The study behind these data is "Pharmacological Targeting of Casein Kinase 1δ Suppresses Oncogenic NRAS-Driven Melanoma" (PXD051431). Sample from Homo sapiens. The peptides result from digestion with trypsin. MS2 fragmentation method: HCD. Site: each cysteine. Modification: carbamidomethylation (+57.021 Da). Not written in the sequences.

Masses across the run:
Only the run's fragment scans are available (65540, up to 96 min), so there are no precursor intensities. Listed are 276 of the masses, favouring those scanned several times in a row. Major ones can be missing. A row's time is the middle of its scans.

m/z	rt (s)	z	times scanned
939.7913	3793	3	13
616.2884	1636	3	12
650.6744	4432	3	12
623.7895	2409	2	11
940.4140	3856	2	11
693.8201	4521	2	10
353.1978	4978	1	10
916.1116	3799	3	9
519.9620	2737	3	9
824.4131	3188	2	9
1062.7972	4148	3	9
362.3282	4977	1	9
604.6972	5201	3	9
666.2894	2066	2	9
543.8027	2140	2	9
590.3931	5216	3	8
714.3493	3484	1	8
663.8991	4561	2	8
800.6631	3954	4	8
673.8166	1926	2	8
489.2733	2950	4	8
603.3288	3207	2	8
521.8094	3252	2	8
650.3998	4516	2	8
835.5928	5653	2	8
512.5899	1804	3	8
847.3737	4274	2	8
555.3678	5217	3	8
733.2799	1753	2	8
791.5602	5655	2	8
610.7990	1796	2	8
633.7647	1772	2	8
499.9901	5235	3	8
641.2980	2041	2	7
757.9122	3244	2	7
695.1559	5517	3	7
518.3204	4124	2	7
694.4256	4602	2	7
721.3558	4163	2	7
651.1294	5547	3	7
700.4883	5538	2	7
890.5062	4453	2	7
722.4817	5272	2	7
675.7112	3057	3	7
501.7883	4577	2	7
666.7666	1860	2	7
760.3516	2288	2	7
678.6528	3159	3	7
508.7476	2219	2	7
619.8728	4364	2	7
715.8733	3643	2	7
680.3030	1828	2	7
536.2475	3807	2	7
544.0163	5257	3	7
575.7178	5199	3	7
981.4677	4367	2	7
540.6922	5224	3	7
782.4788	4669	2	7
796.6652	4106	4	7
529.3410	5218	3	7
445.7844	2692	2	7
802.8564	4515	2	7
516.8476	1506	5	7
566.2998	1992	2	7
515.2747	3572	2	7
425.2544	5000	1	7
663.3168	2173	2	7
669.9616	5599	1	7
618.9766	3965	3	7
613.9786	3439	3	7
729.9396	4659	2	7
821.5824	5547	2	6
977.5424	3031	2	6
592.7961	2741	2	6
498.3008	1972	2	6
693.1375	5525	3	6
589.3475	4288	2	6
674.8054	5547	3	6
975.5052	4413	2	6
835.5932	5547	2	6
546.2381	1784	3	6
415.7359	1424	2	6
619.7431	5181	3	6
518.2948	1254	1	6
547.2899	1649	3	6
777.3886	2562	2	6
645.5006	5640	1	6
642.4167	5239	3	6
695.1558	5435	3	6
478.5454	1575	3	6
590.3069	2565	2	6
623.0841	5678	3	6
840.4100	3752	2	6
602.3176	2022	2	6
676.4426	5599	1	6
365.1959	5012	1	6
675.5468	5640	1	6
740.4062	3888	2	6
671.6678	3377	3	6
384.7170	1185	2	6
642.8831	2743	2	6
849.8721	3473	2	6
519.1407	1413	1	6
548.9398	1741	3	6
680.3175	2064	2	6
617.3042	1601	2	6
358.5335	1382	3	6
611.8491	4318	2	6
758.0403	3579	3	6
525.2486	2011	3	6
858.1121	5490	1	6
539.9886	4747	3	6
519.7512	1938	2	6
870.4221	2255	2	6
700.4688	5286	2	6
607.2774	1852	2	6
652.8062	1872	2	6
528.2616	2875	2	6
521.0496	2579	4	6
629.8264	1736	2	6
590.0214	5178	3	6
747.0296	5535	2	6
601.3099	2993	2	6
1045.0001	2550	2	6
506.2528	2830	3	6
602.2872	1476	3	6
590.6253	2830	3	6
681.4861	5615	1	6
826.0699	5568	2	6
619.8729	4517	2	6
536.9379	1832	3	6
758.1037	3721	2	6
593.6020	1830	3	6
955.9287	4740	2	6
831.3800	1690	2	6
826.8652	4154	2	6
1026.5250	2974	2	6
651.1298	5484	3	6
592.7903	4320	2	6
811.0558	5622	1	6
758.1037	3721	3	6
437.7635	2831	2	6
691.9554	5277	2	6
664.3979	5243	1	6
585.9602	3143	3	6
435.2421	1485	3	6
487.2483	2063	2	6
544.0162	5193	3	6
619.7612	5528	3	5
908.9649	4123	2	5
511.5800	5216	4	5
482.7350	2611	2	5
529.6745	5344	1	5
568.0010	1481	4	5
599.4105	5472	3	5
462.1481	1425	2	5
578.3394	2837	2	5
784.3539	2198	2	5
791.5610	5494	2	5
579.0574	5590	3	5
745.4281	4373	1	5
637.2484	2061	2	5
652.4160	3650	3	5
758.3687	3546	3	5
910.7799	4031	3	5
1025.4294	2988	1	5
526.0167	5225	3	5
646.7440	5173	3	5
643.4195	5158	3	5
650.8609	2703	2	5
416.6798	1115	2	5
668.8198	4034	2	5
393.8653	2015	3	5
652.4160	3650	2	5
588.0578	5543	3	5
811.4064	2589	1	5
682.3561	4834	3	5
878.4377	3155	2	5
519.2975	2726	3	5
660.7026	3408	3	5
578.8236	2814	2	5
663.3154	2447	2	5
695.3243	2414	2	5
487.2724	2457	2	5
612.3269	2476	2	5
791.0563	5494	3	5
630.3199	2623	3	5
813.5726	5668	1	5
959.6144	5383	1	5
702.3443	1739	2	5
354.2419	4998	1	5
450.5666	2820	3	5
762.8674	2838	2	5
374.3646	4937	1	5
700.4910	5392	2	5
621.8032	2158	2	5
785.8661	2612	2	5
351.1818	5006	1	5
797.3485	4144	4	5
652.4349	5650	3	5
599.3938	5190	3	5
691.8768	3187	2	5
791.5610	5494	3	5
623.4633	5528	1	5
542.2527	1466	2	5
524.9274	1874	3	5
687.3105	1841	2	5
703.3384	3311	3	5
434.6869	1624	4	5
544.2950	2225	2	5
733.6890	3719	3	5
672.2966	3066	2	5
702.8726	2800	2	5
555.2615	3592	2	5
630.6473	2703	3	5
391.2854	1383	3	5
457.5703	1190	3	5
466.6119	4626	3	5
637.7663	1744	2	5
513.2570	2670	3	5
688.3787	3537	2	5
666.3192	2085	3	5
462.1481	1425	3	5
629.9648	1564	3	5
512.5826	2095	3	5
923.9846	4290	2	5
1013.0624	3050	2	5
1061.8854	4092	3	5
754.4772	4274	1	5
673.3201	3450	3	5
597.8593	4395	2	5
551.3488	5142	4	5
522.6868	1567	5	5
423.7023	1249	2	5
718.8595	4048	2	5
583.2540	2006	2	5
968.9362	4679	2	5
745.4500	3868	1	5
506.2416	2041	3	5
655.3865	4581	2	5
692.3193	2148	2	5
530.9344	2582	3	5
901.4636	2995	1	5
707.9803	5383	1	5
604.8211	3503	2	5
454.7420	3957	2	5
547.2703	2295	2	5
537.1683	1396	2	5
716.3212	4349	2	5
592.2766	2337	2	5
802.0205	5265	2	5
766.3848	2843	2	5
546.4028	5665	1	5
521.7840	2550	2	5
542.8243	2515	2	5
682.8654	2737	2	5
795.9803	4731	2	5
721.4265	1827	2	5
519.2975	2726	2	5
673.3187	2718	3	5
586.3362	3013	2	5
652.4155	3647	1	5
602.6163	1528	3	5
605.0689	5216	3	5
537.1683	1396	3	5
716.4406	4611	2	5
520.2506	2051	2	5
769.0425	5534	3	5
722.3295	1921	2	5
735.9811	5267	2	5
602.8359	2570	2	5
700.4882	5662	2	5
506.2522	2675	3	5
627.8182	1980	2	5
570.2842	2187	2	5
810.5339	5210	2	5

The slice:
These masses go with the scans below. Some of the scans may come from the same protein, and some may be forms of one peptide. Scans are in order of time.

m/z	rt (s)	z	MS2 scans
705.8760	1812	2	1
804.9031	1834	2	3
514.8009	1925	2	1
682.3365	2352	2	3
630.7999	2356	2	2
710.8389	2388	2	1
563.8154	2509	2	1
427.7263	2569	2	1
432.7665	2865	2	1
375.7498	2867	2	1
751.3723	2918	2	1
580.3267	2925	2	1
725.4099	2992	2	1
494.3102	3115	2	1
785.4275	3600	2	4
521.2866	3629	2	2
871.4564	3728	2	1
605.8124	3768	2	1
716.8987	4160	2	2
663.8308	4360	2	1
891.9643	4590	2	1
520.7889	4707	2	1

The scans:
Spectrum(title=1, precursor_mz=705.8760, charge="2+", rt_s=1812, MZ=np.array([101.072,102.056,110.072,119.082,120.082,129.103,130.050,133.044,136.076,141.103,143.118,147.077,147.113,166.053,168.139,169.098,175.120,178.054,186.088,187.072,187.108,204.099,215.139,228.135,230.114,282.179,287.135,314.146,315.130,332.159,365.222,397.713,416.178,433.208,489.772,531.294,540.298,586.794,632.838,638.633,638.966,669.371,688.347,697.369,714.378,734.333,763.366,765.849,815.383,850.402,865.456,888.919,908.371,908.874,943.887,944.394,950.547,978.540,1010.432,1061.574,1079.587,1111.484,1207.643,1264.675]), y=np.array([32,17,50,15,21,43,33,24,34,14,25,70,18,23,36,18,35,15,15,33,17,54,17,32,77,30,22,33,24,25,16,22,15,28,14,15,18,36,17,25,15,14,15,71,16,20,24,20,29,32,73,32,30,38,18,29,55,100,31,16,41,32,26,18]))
Peak identities: 101.072 imm. Q | 130.050 y1-NH3 | 147.077 y1 | 186.088 y2-H2O | 187.072 y2-NH3 | 204.099 y2 | 287.135 int TQG | 314.146 y3-H2O | 315.130 y3-NH3 | 332.159 y3 | 397.713 b8(2+) | 416.178 y4-NH3 | 433.208 y4 | 489.772 b10(2+) | 531.294 b11-H2O(2+) | 540.298 b11(2+) | 632.838 b13(2+) | 669.371 a7 | 697.369 b7 | 714.378 y7 | 865.456 b9 | 950.547 a10 | 978.540 b10 | 1061.574 b11-H2O | 1079.587 b11 | 1207.643 b12 | 1264.675 b13
First choice: SPRPTSAPAITQGQ (very high, 99%)

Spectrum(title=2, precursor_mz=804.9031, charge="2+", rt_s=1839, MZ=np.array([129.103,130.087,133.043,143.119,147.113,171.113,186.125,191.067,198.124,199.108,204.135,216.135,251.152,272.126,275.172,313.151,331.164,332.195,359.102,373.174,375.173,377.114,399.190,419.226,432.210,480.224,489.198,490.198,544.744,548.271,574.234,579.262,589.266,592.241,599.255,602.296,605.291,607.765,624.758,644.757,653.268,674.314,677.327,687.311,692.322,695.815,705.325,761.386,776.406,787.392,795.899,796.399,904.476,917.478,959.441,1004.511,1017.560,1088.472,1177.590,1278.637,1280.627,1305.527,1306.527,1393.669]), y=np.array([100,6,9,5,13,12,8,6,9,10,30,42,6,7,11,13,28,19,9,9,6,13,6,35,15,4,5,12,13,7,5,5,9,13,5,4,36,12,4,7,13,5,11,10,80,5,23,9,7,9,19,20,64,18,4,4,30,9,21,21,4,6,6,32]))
Peak identities: 129.103 y1-H2O | 130.087 y1-NH3 | 133.043 imm. C(cam) | 147.113 y1 | 186.125 y2-H2O | 198.124 b2-H2O | 199.108 b2-NH3 | 204.135 y2 | 216.135 b2 | 275.172 y3 | 313.151 b3-H2O | 331.164 b3 | 332.195 y4 | 359.102 int DTC-H2O | 375.173 int TCI | 377.114 int DTC | 419.226 y5 | 432.210 b4 | 490.198 int DTCI | 548.271 y6 | 574.234 b5-H2O | 592.241 b5 | 605.291 y7 | 674.314 y8-H2O | 677.327 a6 | 687.311 b6-H2O | 692.322 y8 | 705.325 b6 | 761.386 y15(2+) | 787.392 y9-H2O | 795.899 parent-H2O(2+) | 796.399 parent-H2O(2+) 13C | 904.476 y10 | 917.478 b8 | 1004.511 b9 | 1017.560 y11 | 1177.590 y12 | 1278.637 y13 | 1393.669 y14
First choice: SKDTCIVISGESGAGK (very high, 99%)

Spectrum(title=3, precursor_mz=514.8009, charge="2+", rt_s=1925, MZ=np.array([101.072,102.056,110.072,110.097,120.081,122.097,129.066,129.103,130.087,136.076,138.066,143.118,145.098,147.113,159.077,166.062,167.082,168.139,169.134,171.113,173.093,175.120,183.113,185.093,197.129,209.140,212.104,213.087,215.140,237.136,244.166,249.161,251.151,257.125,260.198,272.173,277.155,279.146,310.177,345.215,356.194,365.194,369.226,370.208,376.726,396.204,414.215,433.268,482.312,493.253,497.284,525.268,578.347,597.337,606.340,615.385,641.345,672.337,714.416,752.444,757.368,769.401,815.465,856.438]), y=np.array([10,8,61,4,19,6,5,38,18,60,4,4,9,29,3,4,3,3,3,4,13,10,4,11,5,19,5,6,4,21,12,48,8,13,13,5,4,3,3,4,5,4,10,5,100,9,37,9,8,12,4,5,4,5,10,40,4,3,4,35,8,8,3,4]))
Peak identities: 101.072 imm. Q | 110.072 imm. H | 129.066 int GA | 129.103 y1-H2O | 130.087 y1-NH3 | 136.076 imm. Y | 147.113 y1 | 209.140 int HV-CO | 237.136 int HV | 249.161 a2 | 251.151 int IH | 257.125 int GAQ | 260.198 y2 | 277.155 b2 | 356.194 int VGAQ | 365.194 int HVGA | 370.208 int GAQL | 376.726 y7(2+) | 396.204 b3-H2O | 414.215 b3 | 433.268 y8(2+) | 615.385 y6 | 641.345 b6 | 752.444 y7 | 769.401 b7
First choice: YIHVGAQLK (very high, 99%)

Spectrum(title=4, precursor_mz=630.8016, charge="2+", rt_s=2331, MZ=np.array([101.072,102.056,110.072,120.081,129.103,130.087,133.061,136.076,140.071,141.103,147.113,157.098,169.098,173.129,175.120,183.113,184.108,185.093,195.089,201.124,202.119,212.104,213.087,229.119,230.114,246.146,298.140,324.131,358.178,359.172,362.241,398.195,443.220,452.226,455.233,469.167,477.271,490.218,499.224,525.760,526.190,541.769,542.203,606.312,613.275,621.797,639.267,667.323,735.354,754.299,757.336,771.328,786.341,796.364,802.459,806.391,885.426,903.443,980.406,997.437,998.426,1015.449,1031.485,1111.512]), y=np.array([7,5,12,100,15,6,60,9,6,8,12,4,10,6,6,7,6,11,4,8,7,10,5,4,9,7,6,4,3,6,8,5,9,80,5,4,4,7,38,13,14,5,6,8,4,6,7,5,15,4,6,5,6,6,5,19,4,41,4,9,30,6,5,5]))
Peak identities: 101.072 a1 | 102.056 imm. E | 110.072 imm. H | 120.081 imm. F | 133.061 y1 | 195.089 int GH | 202.119 a2 | 212.104 b2-H2O | 213.087 b2-NH3 | 229.119 y2-NH3 | 230.114 b2 | 246.146 y2 | 324.131 int GHE | 359.172 b3-H2O | 398.195 b7-H2O(2+) | 469.167 int HESD | 499.224 b9-H2O(2+) | 621.797 parent-H2O(2+) | 667.323 b6-NH3 | 754.299 y7-NH3 | 771.328 y7 | 796.364 b7-NH3 | 997.437 b9-H2O | 998.426 b9-NH3 | 1015.449 b9 | 1031.485 y9 | 1111.512 b10-NH3
First choice: QTFIGHESDIN (moderate, 70%)

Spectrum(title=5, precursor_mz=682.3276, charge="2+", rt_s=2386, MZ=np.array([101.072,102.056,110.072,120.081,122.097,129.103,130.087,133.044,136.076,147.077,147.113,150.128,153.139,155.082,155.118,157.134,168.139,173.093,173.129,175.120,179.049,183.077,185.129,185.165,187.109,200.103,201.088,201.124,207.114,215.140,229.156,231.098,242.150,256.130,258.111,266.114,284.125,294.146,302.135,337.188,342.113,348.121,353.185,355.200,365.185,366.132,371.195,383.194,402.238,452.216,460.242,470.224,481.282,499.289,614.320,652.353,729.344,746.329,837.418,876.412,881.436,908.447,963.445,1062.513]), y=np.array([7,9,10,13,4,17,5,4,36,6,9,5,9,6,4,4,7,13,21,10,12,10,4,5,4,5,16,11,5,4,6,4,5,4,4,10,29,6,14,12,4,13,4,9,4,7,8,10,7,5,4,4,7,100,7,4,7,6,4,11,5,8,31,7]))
Peak identities: 102.056 a1 | 120.081 imm. F | 129.103 y1-H2O | 130.087 y1-NH3 | 147.113 y1 | 173.093 a2 | 183.077 b2-H2O | 187.109 int VS | 201.088 b2 | 201.124 y2-NH3 | 256.130 int PSA | 284.125 b3-H2O | 302.135 b3 | 353.185 int PPSA | 383.194 b4-H2O | 402.238 y4 | 470.224 b5-H2O | 481.282 y5-H2O | 499.289 y5 | 614.320 y6 | 729.344 y7 | 876.412 y8 | 963.445 y9 | 1062.513 y10
First choice: EATVSFDDPPSAK (very high, 99%)

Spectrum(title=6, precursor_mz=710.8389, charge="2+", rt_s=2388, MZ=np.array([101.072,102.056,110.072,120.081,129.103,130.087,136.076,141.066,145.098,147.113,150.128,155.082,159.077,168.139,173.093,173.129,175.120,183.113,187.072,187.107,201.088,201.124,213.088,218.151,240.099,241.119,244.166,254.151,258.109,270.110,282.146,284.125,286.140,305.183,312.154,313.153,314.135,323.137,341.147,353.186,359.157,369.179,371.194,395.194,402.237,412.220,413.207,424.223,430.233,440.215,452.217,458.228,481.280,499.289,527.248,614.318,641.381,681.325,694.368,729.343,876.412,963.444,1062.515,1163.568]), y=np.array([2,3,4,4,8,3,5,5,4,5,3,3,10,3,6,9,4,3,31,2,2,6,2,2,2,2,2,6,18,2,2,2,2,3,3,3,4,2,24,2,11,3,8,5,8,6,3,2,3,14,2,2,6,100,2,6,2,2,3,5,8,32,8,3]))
Compared with scan 5, this peptide measures about 57.02 Da heavier. The peaks in common include scan 5's y1, y4, y5, y6, y7, y8, y9 and y10. Moved by the same mass: scan 5's b2 to 258.109 (b3 here), b3 to 359.157 (b4 here).
Peak identities: 102.056 imm. E | 120.081 imm. F | 129.103 y1-H2O | 130.087 y1-NH3 | 145.098 int AT-CO | 147.113 y1 | 155.082 int AT-H2O | 159.077 a2 | 173.093 int AT | 187.072 b2 | 187.107 int VS | 201.088 int EA | 201.124 y2-NH3 | 213.088 int DP | 218.151 y2 | 240.099 b3-H2O | 258.109 b3 | 282.146 int PPS | 305.183 y3 | 341.147 b4-H2O | 353.186 int PPSA | 359.157 b4 | 402.237 y4 | 430.233 a5 | 440.215 b5-H2O | 458.228 b5 | 481.280 y5-H2O | 499.289 y5 | 527.248 b6-H2O | 614.318 y6 | 729.343 y7 | 876.412 y8 | 963.444 y9 | 1062.515 y10 | 1163.568 y11
First choice: GEATVSFDDPPSAK (very high, 99%)

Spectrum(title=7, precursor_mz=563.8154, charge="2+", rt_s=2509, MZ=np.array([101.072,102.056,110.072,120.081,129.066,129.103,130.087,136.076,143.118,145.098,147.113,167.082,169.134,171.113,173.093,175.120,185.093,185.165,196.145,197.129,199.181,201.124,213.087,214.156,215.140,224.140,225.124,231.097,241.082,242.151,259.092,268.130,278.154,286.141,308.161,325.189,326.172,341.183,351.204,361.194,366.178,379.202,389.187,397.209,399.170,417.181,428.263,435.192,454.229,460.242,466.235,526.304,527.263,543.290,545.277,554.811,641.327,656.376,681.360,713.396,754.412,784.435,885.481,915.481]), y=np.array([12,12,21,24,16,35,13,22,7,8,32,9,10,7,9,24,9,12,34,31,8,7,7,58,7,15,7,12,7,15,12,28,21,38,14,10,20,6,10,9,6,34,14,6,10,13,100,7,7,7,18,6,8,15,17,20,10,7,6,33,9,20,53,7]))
Peak identities: 101.072 a1 | 175.120 y1 | 214.156 a2 | 224.140 b2-H2O | 225.124 b2-NH3 | 242.151 b2 | 286.141 int GLD | 325.189 b3-H2O | 326.172 b3-NH3 | 397.209 b4-NH3 | 428.263 y4 | 454.229 b5-NH3 | 543.290 y5 | 554.811 parent-H2O(2+) | 656.376 y6 | 681.360 b7-H2O | 713.396 y7 | 784.435 y8 | 885.481 y9
First choice: QITAGLDPVGR (very high, 99%)

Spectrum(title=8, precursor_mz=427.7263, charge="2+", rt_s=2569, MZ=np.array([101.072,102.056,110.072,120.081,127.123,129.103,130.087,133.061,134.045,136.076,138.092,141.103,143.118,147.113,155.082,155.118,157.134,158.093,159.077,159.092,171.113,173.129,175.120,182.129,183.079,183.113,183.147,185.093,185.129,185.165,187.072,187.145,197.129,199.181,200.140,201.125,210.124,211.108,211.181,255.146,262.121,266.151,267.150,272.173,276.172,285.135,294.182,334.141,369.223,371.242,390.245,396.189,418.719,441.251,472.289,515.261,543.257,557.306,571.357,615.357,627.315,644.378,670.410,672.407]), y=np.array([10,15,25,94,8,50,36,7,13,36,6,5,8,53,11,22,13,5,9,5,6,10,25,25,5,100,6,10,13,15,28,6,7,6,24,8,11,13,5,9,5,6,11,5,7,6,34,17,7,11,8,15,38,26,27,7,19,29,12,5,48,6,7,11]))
Peak identities: 101.072 a1 | 102.056 imm. E | 120.081 imm. F | 129.103 y1-H2O | 130.087 y1-NH3 | 147.113 y1 | 200.140 a2 | 210.124 b2-H2O | 211.108 b2-NH3 | 267.150 b3-H2O | 276.172 y2-H2O | 294.182 y2 | 334.141 int GEF | 396.189 b4-H2O | 418.719 parent-H2O(2+) | 441.251 y3 | 543.257 b5-H2O | 627.315 y5
First choice: QVGEFFK (high, 95%)

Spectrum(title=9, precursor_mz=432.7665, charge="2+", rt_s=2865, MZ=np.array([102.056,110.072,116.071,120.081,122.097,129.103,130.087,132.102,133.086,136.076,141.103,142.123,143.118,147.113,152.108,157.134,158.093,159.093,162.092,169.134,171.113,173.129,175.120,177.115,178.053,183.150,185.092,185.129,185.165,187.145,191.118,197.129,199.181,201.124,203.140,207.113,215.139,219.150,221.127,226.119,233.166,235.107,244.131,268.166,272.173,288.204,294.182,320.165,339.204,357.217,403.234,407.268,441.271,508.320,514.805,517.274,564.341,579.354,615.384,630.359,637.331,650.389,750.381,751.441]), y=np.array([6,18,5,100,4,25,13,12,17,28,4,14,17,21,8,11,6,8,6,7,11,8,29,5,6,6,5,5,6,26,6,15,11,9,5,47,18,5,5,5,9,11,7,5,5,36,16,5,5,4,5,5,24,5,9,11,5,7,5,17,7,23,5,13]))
Peak identities: 120.081 imm. F | 129.103 y1-H2O | 130.087 y1-NH3 | 147.113 y1 | 187.145 a2 | 197.129 b2-H2O | 215.139 b2 | 226.119 int TAA-H2O | 244.131 int TAA | 268.166 b3-H2O | 294.182 y2 | 339.204 b4-H2O | 357.217 b4 | 407.268 y3 | 508.320 y4 | 579.354 y5 | 650.389 y6 | 751.441 y7
First choice: LTAATLFK (very high, 99%)

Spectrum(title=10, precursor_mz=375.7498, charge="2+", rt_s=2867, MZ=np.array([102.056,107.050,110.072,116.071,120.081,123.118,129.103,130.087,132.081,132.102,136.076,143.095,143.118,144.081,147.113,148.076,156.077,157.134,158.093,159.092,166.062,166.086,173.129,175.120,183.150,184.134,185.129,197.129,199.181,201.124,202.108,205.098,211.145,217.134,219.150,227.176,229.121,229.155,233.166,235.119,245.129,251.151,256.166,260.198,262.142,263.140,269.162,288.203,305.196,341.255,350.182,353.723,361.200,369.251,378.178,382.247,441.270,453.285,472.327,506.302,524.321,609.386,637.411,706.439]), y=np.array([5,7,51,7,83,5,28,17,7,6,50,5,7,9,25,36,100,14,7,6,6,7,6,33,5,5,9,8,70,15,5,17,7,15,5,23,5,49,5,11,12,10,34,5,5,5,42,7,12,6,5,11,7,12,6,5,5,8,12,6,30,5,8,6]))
Peak identities: 110.072 imm. H | 156.077 y1 | 199.181 a2 | 227.176 b2 | 251.151 y2-H2O | 256.166 int LAA | 269.162 y2 | 341.255 a4 | 369.251 b4 | 382.247 y3 | 453.285 y4 | 524.321 y5 | 637.411 y6
First choice: ILAAILH (very high, 99%)

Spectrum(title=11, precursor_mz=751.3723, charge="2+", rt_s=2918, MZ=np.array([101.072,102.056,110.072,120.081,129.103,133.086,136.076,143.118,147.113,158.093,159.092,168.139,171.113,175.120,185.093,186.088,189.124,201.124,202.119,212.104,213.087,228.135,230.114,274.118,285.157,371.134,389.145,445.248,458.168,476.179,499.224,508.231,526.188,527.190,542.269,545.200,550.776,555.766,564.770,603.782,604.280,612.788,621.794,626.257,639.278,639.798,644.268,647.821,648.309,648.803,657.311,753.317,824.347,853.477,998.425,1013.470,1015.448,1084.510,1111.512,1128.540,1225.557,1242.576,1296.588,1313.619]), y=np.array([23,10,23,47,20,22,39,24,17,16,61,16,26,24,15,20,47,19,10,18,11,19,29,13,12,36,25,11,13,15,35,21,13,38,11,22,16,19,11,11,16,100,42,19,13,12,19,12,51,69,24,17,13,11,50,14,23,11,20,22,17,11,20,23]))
Peak identities: 101.072 a1 | 102.056 imm. E | 110.072 imm. H | 120.081 imm. F | 158.093 int NA-CO | 171.113 y2-H2O | 186.088 int NA | 189.124 y2 | 202.119 a2 | 212.104 b2-H2O | 213.087 b2-NH3 | 228.135 int IN | 230.114 b2 | 285.157 int NAV | 499.224 b9-H2O(2+) | 508.231 b9(2+) | 555.766 b10-H2O(2+) | 564.770 b10(2+) | 612.788 b11-H2O(2+) | 621.794 b11(2+) | 648.309 b12-H2O(2+) | 648.803 b12-NH3(2+) | 657.311 b12(2+) | 998.425 b9-NH3 | 1015.448 b9 | 1111.512 b10-NH3 | 1128.540 b10 | 1225.557 b11-NH3 | 1242.576 b11 | 1296.588 b12-NH3 | 1313.619 b12
First choice: QTFIGHESDINAVA (moderate, 70%)

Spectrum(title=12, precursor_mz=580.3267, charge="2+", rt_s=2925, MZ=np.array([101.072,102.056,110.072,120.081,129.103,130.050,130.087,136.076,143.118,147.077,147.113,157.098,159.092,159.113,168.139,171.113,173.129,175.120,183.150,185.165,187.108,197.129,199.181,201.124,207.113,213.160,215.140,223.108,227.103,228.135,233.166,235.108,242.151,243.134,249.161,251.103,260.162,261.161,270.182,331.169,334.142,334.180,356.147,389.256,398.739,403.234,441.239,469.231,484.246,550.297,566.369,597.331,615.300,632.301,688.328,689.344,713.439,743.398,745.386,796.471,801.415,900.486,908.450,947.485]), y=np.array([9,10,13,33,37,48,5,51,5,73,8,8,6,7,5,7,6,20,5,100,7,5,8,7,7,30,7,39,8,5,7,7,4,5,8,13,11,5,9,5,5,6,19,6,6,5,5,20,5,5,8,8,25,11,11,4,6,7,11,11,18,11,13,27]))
Peak identities: 101.072 imm. Q | 102.056 imm. E | 120.081 imm. F | 130.050 y1-NH3 | 143.118 int IG-CO | 147.077 y1 | 171.113 int IG | 185.165 a2 | 213.160 b2 | 227.103 int PE | 242.151 y2-H2O | 243.134 y2-NH3 | 260.162 y2 | 270.182 b3 | 356.147 int PEE | 469.231 int PEEI | 615.300 y5 | 743.398 y6 | 900.486 b8 | 947.485 y8
First choice: VIGFKPEEIQ (very high, 99%)

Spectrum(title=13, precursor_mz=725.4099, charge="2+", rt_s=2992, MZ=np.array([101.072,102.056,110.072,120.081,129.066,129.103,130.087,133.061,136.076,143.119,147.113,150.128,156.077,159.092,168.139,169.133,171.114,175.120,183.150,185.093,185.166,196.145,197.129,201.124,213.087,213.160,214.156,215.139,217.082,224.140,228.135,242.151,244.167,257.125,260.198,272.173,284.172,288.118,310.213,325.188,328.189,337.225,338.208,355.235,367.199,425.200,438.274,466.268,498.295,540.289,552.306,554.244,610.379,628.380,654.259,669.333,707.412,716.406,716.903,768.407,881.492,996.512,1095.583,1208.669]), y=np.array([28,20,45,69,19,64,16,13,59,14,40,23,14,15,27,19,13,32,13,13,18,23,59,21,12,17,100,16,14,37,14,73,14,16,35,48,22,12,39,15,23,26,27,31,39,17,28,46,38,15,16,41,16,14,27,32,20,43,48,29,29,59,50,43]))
Peak identities: 101.072 a1 | 102.056 imm. E | 110.072 imm. H | 129.103 y1-H2O | 130.087 y1-NH3 | 147.113 y1 | 185.166 int IV-CO | 213.160 int IV | 214.156 a2 | 224.140 b2-H2O | 242.151 b2 | 257.125 int QQ | 284.172 y2 | 328.189 int IVD | 337.225 b3-H2O | 338.208 b3-NH3 | 355.235 b3 | 540.289 y4 | 552.306 b5-NH3 | 669.333 y5 | 716.406 parent-H2O(2+) | 716.903 parent-NH3(2+) | 768.407 y6 | 881.492 y7 | 996.512 y8 | 1095.583 y9 | 1208.669 y10
First choice: QIIVDLVEQQHK (very high, 99%)

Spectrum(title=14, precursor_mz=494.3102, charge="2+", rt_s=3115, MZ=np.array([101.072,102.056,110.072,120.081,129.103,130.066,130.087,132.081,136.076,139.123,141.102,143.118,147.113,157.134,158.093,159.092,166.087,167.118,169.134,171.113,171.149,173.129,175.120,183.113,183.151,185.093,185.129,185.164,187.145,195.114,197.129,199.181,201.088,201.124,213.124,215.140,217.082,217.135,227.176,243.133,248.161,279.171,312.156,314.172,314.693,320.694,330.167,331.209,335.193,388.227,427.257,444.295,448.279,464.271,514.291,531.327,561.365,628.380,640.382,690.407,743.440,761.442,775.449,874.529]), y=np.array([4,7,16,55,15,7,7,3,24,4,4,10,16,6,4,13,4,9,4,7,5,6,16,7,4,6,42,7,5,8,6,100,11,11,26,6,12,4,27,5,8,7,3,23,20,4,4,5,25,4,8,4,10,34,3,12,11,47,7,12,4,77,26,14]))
Peak identities: 102.056 imm. E | 129.103 y1-H2O | 130.087 y1-NH3 | 147.113 y1 | 199.181 a2 | 227.176 b2 | 248.161 y2 | 314.172 int IAE | 335.193 y3 | 427.257 b4 | 448.279 y4 | 561.365 y5 | 690.407 y6 | 743.440 y7-H2O | 761.442 y7 | 874.529 y8
First choice: IIAELLSTK (very high, 99%)

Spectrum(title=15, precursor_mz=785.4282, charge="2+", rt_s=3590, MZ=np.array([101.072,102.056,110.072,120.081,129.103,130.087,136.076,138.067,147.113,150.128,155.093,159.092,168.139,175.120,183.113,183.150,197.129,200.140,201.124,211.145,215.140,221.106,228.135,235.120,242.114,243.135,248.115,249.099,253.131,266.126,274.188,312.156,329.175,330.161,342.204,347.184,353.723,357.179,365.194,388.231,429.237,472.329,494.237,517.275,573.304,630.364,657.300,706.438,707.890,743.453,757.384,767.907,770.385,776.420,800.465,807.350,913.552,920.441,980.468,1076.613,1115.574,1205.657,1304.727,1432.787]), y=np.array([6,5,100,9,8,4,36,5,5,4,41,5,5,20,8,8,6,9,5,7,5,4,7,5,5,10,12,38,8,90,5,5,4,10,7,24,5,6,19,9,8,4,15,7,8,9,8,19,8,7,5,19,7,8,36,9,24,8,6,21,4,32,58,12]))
Peak identities: 101.072 imm. Q | 102.056 imm. E | 110.072 imm. H | 136.076 imm. Y | 175.120 y1 | 200.140 int QV-CO | 215.140 int LE-CO | 228.135 int QV | 243.135 int LE | 248.115 b2-H2O | 249.099 b2-NH3 | 266.126 b2 | 274.188 y2 | 347.184 b3-H2O | 357.179 int QVE | 365.194 b3 | 388.231 y3 | 494.237 b4 | 517.275 y4 | 630.364 y5 | 657.300 b5 | 707.890 y12-H2O(2+) | 770.385 b6 | 776.420 parent-H2O(2+) | 800.465 y7 | 913.552 y8 | 1076.613 y9 | 1205.657 y10 | 1304.727 y11 | 1432.787 y12
First choice: HQVEYLGLLENVR (very high, 99%)

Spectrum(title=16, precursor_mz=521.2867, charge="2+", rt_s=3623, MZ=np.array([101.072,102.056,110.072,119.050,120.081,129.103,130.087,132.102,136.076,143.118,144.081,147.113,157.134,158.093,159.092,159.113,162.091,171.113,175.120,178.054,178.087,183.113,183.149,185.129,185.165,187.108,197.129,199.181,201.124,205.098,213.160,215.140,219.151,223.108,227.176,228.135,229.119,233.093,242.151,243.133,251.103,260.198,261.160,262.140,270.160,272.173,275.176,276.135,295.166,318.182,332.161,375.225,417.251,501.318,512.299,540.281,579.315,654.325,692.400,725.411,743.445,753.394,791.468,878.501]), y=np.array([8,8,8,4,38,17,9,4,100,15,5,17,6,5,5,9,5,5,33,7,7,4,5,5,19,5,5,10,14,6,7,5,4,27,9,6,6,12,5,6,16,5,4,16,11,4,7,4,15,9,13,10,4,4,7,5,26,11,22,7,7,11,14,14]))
Peak identities: 120.081 imm. F | 129.103 y1-H2O | 130.087 y1-NH3 | 136.076 imm. Y | 143.118 int IG-CO | 147.113 y1 | 159.113 int SV-CO | 171.113 int IG | 185.165 int VI-CO | 187.108 int SV | 201.124 int ID-CO | 205.098 int GF | 213.160 int VI | 223.108 a2 | 229.119 int ID | 233.093 b2-H2O | 251.103 b2 | 261.160 int FI | 262.140 y2 | 318.182 int IGF | 332.161 b3-H2O | 375.225 y3 | 417.251 int VIGF | 579.315 y5 | 692.400 y6 | 791.468 y7 | 878.501 y8
First choice: YSVIGFIDK (very high, 99%)

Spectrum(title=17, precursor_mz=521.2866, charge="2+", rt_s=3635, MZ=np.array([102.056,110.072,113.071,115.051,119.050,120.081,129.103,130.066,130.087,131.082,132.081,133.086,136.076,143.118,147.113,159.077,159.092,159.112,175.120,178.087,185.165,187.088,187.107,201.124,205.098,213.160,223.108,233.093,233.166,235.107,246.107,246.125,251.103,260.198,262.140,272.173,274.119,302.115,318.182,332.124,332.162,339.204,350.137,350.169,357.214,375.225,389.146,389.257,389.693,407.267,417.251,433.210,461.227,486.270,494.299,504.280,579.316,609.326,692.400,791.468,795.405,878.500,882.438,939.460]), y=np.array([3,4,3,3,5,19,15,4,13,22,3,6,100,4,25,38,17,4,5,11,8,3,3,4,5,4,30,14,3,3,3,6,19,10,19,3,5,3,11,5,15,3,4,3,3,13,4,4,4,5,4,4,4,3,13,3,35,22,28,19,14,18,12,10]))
Same precursor as scan 16 and at about the same time. The peaks in common include scan 16's b2, y1, y2, y3, y5, y6, y7 and y8.
Peak identities: 120.081 imm. F | 129.103 y1-H2O | 130.087 y1-NH3 | 136.076 imm. Y | 147.113 y1 | 159.112 int SV-CO | 185.165 int VI-CO | 187.107 int SV | 205.098 int GF | 213.160 int VI | 223.108 a2 | 233.093 b2-H2O | 251.103 b2 | 262.140 y2 | 318.182 int IGF | 332.162 b3-H2O | 350.169 b3 | 357.214 y3-H2O | 375.225 y3 | 417.251 int VIGF | 433.210 int GFID | 504.280 y4-H2O | 579.316 y5 | 692.400 y6 | 791.468 y7 | 878.500 y8
First choice: YSVIGFIDK (very high, 99%)

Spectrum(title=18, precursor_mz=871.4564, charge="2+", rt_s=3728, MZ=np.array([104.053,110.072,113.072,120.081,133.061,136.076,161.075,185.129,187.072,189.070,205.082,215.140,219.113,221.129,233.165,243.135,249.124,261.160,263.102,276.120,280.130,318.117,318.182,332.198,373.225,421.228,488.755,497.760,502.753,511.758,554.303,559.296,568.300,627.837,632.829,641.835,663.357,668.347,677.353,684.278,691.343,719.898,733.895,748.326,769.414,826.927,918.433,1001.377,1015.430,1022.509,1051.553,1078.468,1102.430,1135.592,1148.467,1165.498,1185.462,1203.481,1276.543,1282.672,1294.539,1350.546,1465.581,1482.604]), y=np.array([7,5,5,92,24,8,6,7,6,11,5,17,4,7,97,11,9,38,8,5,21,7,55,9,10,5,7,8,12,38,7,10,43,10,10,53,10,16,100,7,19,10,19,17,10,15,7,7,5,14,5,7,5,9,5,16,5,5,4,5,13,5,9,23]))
Peak identities: 110.072 imm. H | 120.081 imm. F | 136.076 imm. Y | 185.129 int AI | 187.072 y2-H2O | 205.082 y2 | 215.140 a2 | 219.113 int FA | 233.165 int LF-CO | 243.135 b2 | 261.160 int LF | 276.120 y3 | 332.198 int LFA | 502.753 b8-H2O(2+) | 511.758 b8(2+) | 559.296 b9-H2O(2+) | 568.300 b9(2+) | 632.829 b10-H2O(2+) | 641.835 b10(2+) | 668.347 b11-H2O(2+) | 677.353 b11(2+) | 691.343 b5 | 733.895 b12(2+) | 769.414 b13(2+) | 826.927 b14(2+) | 1022.509 b8 | 1051.553 y10 | 1135.592 b9 | 1282.672 b10
First choice: ELYERPPHLFAIADA (very high, 99%)

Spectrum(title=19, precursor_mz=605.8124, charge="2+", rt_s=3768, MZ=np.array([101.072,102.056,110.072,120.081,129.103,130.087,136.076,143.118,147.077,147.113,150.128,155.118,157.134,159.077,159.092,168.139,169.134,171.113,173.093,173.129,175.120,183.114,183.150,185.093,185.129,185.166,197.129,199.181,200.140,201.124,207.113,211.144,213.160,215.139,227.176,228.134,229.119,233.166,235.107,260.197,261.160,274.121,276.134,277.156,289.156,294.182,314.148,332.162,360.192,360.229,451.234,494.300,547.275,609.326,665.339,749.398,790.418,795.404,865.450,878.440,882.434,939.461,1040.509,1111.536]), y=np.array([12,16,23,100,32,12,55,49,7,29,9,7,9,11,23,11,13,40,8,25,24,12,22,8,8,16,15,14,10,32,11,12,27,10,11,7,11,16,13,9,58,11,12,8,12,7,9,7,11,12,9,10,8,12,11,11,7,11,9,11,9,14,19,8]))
Peak identities: 120.081 imm. F | 129.103 y1-H2O | 130.087 y1-NH3 | 143.118 a2 | 147.113 y1 | 159.092 imm. W | 171.113 b2 | 260.197 y2 | 494.300 y4 | 547.275 y10-H2O(2+) | 609.326 y5 | 795.404 y6 | 882.434 y7 | 939.461 y8 | 1040.509 y9 | 1111.536 y10
First choice: VATGSWDSFLK (very high, 99%)

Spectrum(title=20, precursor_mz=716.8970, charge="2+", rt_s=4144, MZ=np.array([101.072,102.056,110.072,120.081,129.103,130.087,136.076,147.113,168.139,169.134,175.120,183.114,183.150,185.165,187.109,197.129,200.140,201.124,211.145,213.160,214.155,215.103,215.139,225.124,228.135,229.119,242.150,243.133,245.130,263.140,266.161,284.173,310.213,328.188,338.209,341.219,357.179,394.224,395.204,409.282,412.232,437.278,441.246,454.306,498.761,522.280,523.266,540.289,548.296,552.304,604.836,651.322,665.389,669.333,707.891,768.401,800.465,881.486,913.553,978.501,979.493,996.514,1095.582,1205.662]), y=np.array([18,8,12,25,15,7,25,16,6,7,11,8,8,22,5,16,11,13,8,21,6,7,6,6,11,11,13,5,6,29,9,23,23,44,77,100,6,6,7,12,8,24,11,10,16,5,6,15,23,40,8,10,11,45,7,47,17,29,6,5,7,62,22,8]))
Peak identities: 101.072 a1 | 102.056 imm. E | 136.076 imm. Y | 175.120 y1 | 200.140 a2 | 228.135 b2 | 357.179 b3 | 707.891 parent-H2O(2+) | 800.465 y7 | 913.553 y8 | 1205.662 y10
First choice: QVEYLGLLENVR (low, 40%)

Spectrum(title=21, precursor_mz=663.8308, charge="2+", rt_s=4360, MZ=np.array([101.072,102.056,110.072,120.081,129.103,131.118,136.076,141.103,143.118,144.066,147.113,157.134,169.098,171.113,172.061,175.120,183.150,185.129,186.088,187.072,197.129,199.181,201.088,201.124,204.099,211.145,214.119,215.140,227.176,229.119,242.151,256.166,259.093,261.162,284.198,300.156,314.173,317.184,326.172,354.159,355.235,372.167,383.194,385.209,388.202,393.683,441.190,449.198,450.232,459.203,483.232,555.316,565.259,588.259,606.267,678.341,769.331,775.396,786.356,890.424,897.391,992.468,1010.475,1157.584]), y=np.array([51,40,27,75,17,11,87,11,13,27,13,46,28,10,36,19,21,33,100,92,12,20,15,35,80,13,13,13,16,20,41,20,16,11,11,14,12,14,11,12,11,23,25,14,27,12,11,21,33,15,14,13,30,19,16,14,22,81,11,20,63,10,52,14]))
Peak identities: 101.072 imm. Q | 110.072 imm. H | 120.081 imm. F | 136.076 imm. Y | 186.088 y2-H2O | 187.072 y2-NH3 | 204.099 y2 | 300.156 y3-NH3 | 317.184 y3 | 354.159 b3-H2O | 355.235 int QLL | 372.167 b3 | 441.190 b4-H2O | 449.198 b7(2+) | 459.203 b4 | 588.259 b5-H2O | 606.267 b5 | 769.331 b6 | 897.391 b7 | 992.468 b8-H2O | 1010.475 b8
First choice: SFHSFYQLLQG (very high, 99%)

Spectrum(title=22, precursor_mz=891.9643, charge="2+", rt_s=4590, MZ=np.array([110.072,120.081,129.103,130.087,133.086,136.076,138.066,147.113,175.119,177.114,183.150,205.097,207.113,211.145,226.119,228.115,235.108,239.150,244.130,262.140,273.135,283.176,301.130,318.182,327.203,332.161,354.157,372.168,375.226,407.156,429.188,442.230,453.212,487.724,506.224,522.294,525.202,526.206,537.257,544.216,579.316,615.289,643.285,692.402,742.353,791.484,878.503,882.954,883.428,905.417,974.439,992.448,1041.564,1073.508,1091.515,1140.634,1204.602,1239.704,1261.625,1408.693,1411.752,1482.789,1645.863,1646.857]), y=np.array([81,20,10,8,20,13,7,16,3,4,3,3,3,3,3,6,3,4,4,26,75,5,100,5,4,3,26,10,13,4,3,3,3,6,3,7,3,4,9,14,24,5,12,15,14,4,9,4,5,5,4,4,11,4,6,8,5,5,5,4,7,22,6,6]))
Against scan 16, this peptide measures about 741.36 Da heavier. Recurring here: that scan's y1, y2, y3, y5, y6 and y8. Moved by the same mass: scan 16's b2 to 992.448 (b9 here).
Peak identities: 110.072 imm. H | 120.081 imm. F | 129.103 y1-H2O | 130.087 y1-NH3 | 136.076 imm. Y | 147.113 y1 | 205.097 int GF | 207.113 int YA-CO | 235.108 int YA | 244.130 y2-H2O | 262.140 y2 | 273.135 a2 | 301.130 b2 | 318.182 int IGF | 354.157 b3-H2O | 372.168 b3 | 375.226 y3 | 407.156 int YAGD | 429.188 b4 | 453.212 b8(2+) | 487.724 b9-H2O(2+) | 522.294 y4 | 526.206 b5-H2O | 537.257 b10-H2O(2+) | 544.216 b5 | 579.316 y5 | 615.289 a6 | 643.285 b6 | 692.402 y6 | 742.353 b7 | 878.503 y8 | 882.954 parent-H2O(2+) | 905.417 b8 | 974.439 b9-H2O | 992.448 b9 | 1041.564 y9 | 1073.508 b10-H2O | 1091.515 b10 | 1140.634 y10 | 1204.602 b11 | 1239.704 y11 | 1261.625 b12 | 1408.693 b13 | 1411.752 y13 | 1482.789 y14 | 1645.863 y15 | 1646.857 y15 13C
First choice: HYAGDVVYSVIGFIDK (very high, 99%)

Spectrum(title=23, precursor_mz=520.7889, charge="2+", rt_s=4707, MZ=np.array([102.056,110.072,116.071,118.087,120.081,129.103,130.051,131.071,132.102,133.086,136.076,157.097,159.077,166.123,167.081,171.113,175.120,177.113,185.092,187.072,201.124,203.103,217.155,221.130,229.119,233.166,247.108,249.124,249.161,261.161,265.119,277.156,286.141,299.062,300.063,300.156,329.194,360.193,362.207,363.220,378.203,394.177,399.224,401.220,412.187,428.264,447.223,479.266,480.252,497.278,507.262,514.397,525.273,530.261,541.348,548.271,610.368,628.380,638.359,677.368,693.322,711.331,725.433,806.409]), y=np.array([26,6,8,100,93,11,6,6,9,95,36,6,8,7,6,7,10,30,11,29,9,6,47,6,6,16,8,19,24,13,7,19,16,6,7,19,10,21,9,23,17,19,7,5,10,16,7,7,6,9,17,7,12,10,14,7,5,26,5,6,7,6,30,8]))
Peak identities: 102.056 imm. E | 118.087 y1 | 120.081 imm. F | 136.076 imm. Y | 217.155 y2 | 249.161 a2 | 277.156 b2 | 286.141 int GEV | 300.156 int IGE | 360.193 b3-H2O | 362.207 int TFI | 378.203 b3 | 394.177 int YTF-H2O | 399.224 int IGEV | 412.187 int YTF | 447.223 int FIGE | 497.278 a4 | 507.262 b4-H2O | 525.273 b4 | 638.359 b5 | 677.368 b6-H2O | 806.409 b7-H2O
First choice: IYTFIGEVV (very high, 99%)

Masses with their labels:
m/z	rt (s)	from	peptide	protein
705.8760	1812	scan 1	SPRPTSAPAITQGQ	EPB41
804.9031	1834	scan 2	SKDTCIVISGESGAGK	MYO1D
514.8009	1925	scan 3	YIHVGAQLK	MYO1D
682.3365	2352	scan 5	EATVSFDDPPSAK	TAF15 (or a close relative)
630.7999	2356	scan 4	QTFIGHESDIN (uncertain)	GNB2, if the peptide is right
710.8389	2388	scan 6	GEATVSFDDPPSAK	TAF15 (or a close relative)
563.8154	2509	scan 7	QITAGLDPVGR	GNB2
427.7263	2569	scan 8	QVGEFFK	TAF15
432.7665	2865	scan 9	LTAATLFK	MYO1D
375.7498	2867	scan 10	ILAAILH	MYO1D (or a close relative)
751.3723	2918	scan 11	QTFIGHESDINAVA (uncertain)	GNB2, if the peptide is right
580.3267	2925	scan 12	VIGFKPEEIQ	MYO1D
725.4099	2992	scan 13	QIIVDLVEQQHK	MYO1D
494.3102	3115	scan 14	IIAELLSTK	MYO1D
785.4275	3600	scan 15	HQVEYLGLLENVR	MYO1D
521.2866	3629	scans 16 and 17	YSVIGFIDK	MYO1D
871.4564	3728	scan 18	ELYERPPHLFAIADA	MYO1D
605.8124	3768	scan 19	VATGSWDSFLK	GNB2 (or a close relative)
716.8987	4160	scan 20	QVEYLGLLENVR (only a guess)	MYO1D, if the peptide is right
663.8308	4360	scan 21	SFHSFYQLLQG	MYO1D
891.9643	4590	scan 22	HYAGDVVYSVIGFIDK	MYO1D
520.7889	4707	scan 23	IYTFIGEVV	MYO1D

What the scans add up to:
- Scans 2, 3, 9, 10, 12, 13, 14, 15, 16, 17, 18, 21, 22 and 23: 13 peptides of Unconventional myosin-Id (MYO1D, O94832). These scans cover residues 38-46, 70-84, 93-108, 200-210, 230-238, 256-265, 270-276, 299-307, 439-450, 507-522, 562-569 and 608-620 of its 1006 residues. 1 of the peptides could also come from a close relative. Scan 20 may belong here too.
- Scans 5, 6 and 8: 3 peptides of TATA-binding protein-associated factor 2N (TAF15, Q92804). These scans cover residues 249-255 and 284-297 of its 592 residues. 2 of the peptides could also come from a close relative.
- Scans 7 and 19: 2 peptides of Guanine nucleotide-binding protein G(I)/G(S)/G(T) subunit beta-2 (GNB2, P62879). These scans cover residues 32-42 and 327-337 of its 340 residues. 1 of the peptides could also come from a close relative. Scans 4 and 11 may belong here too.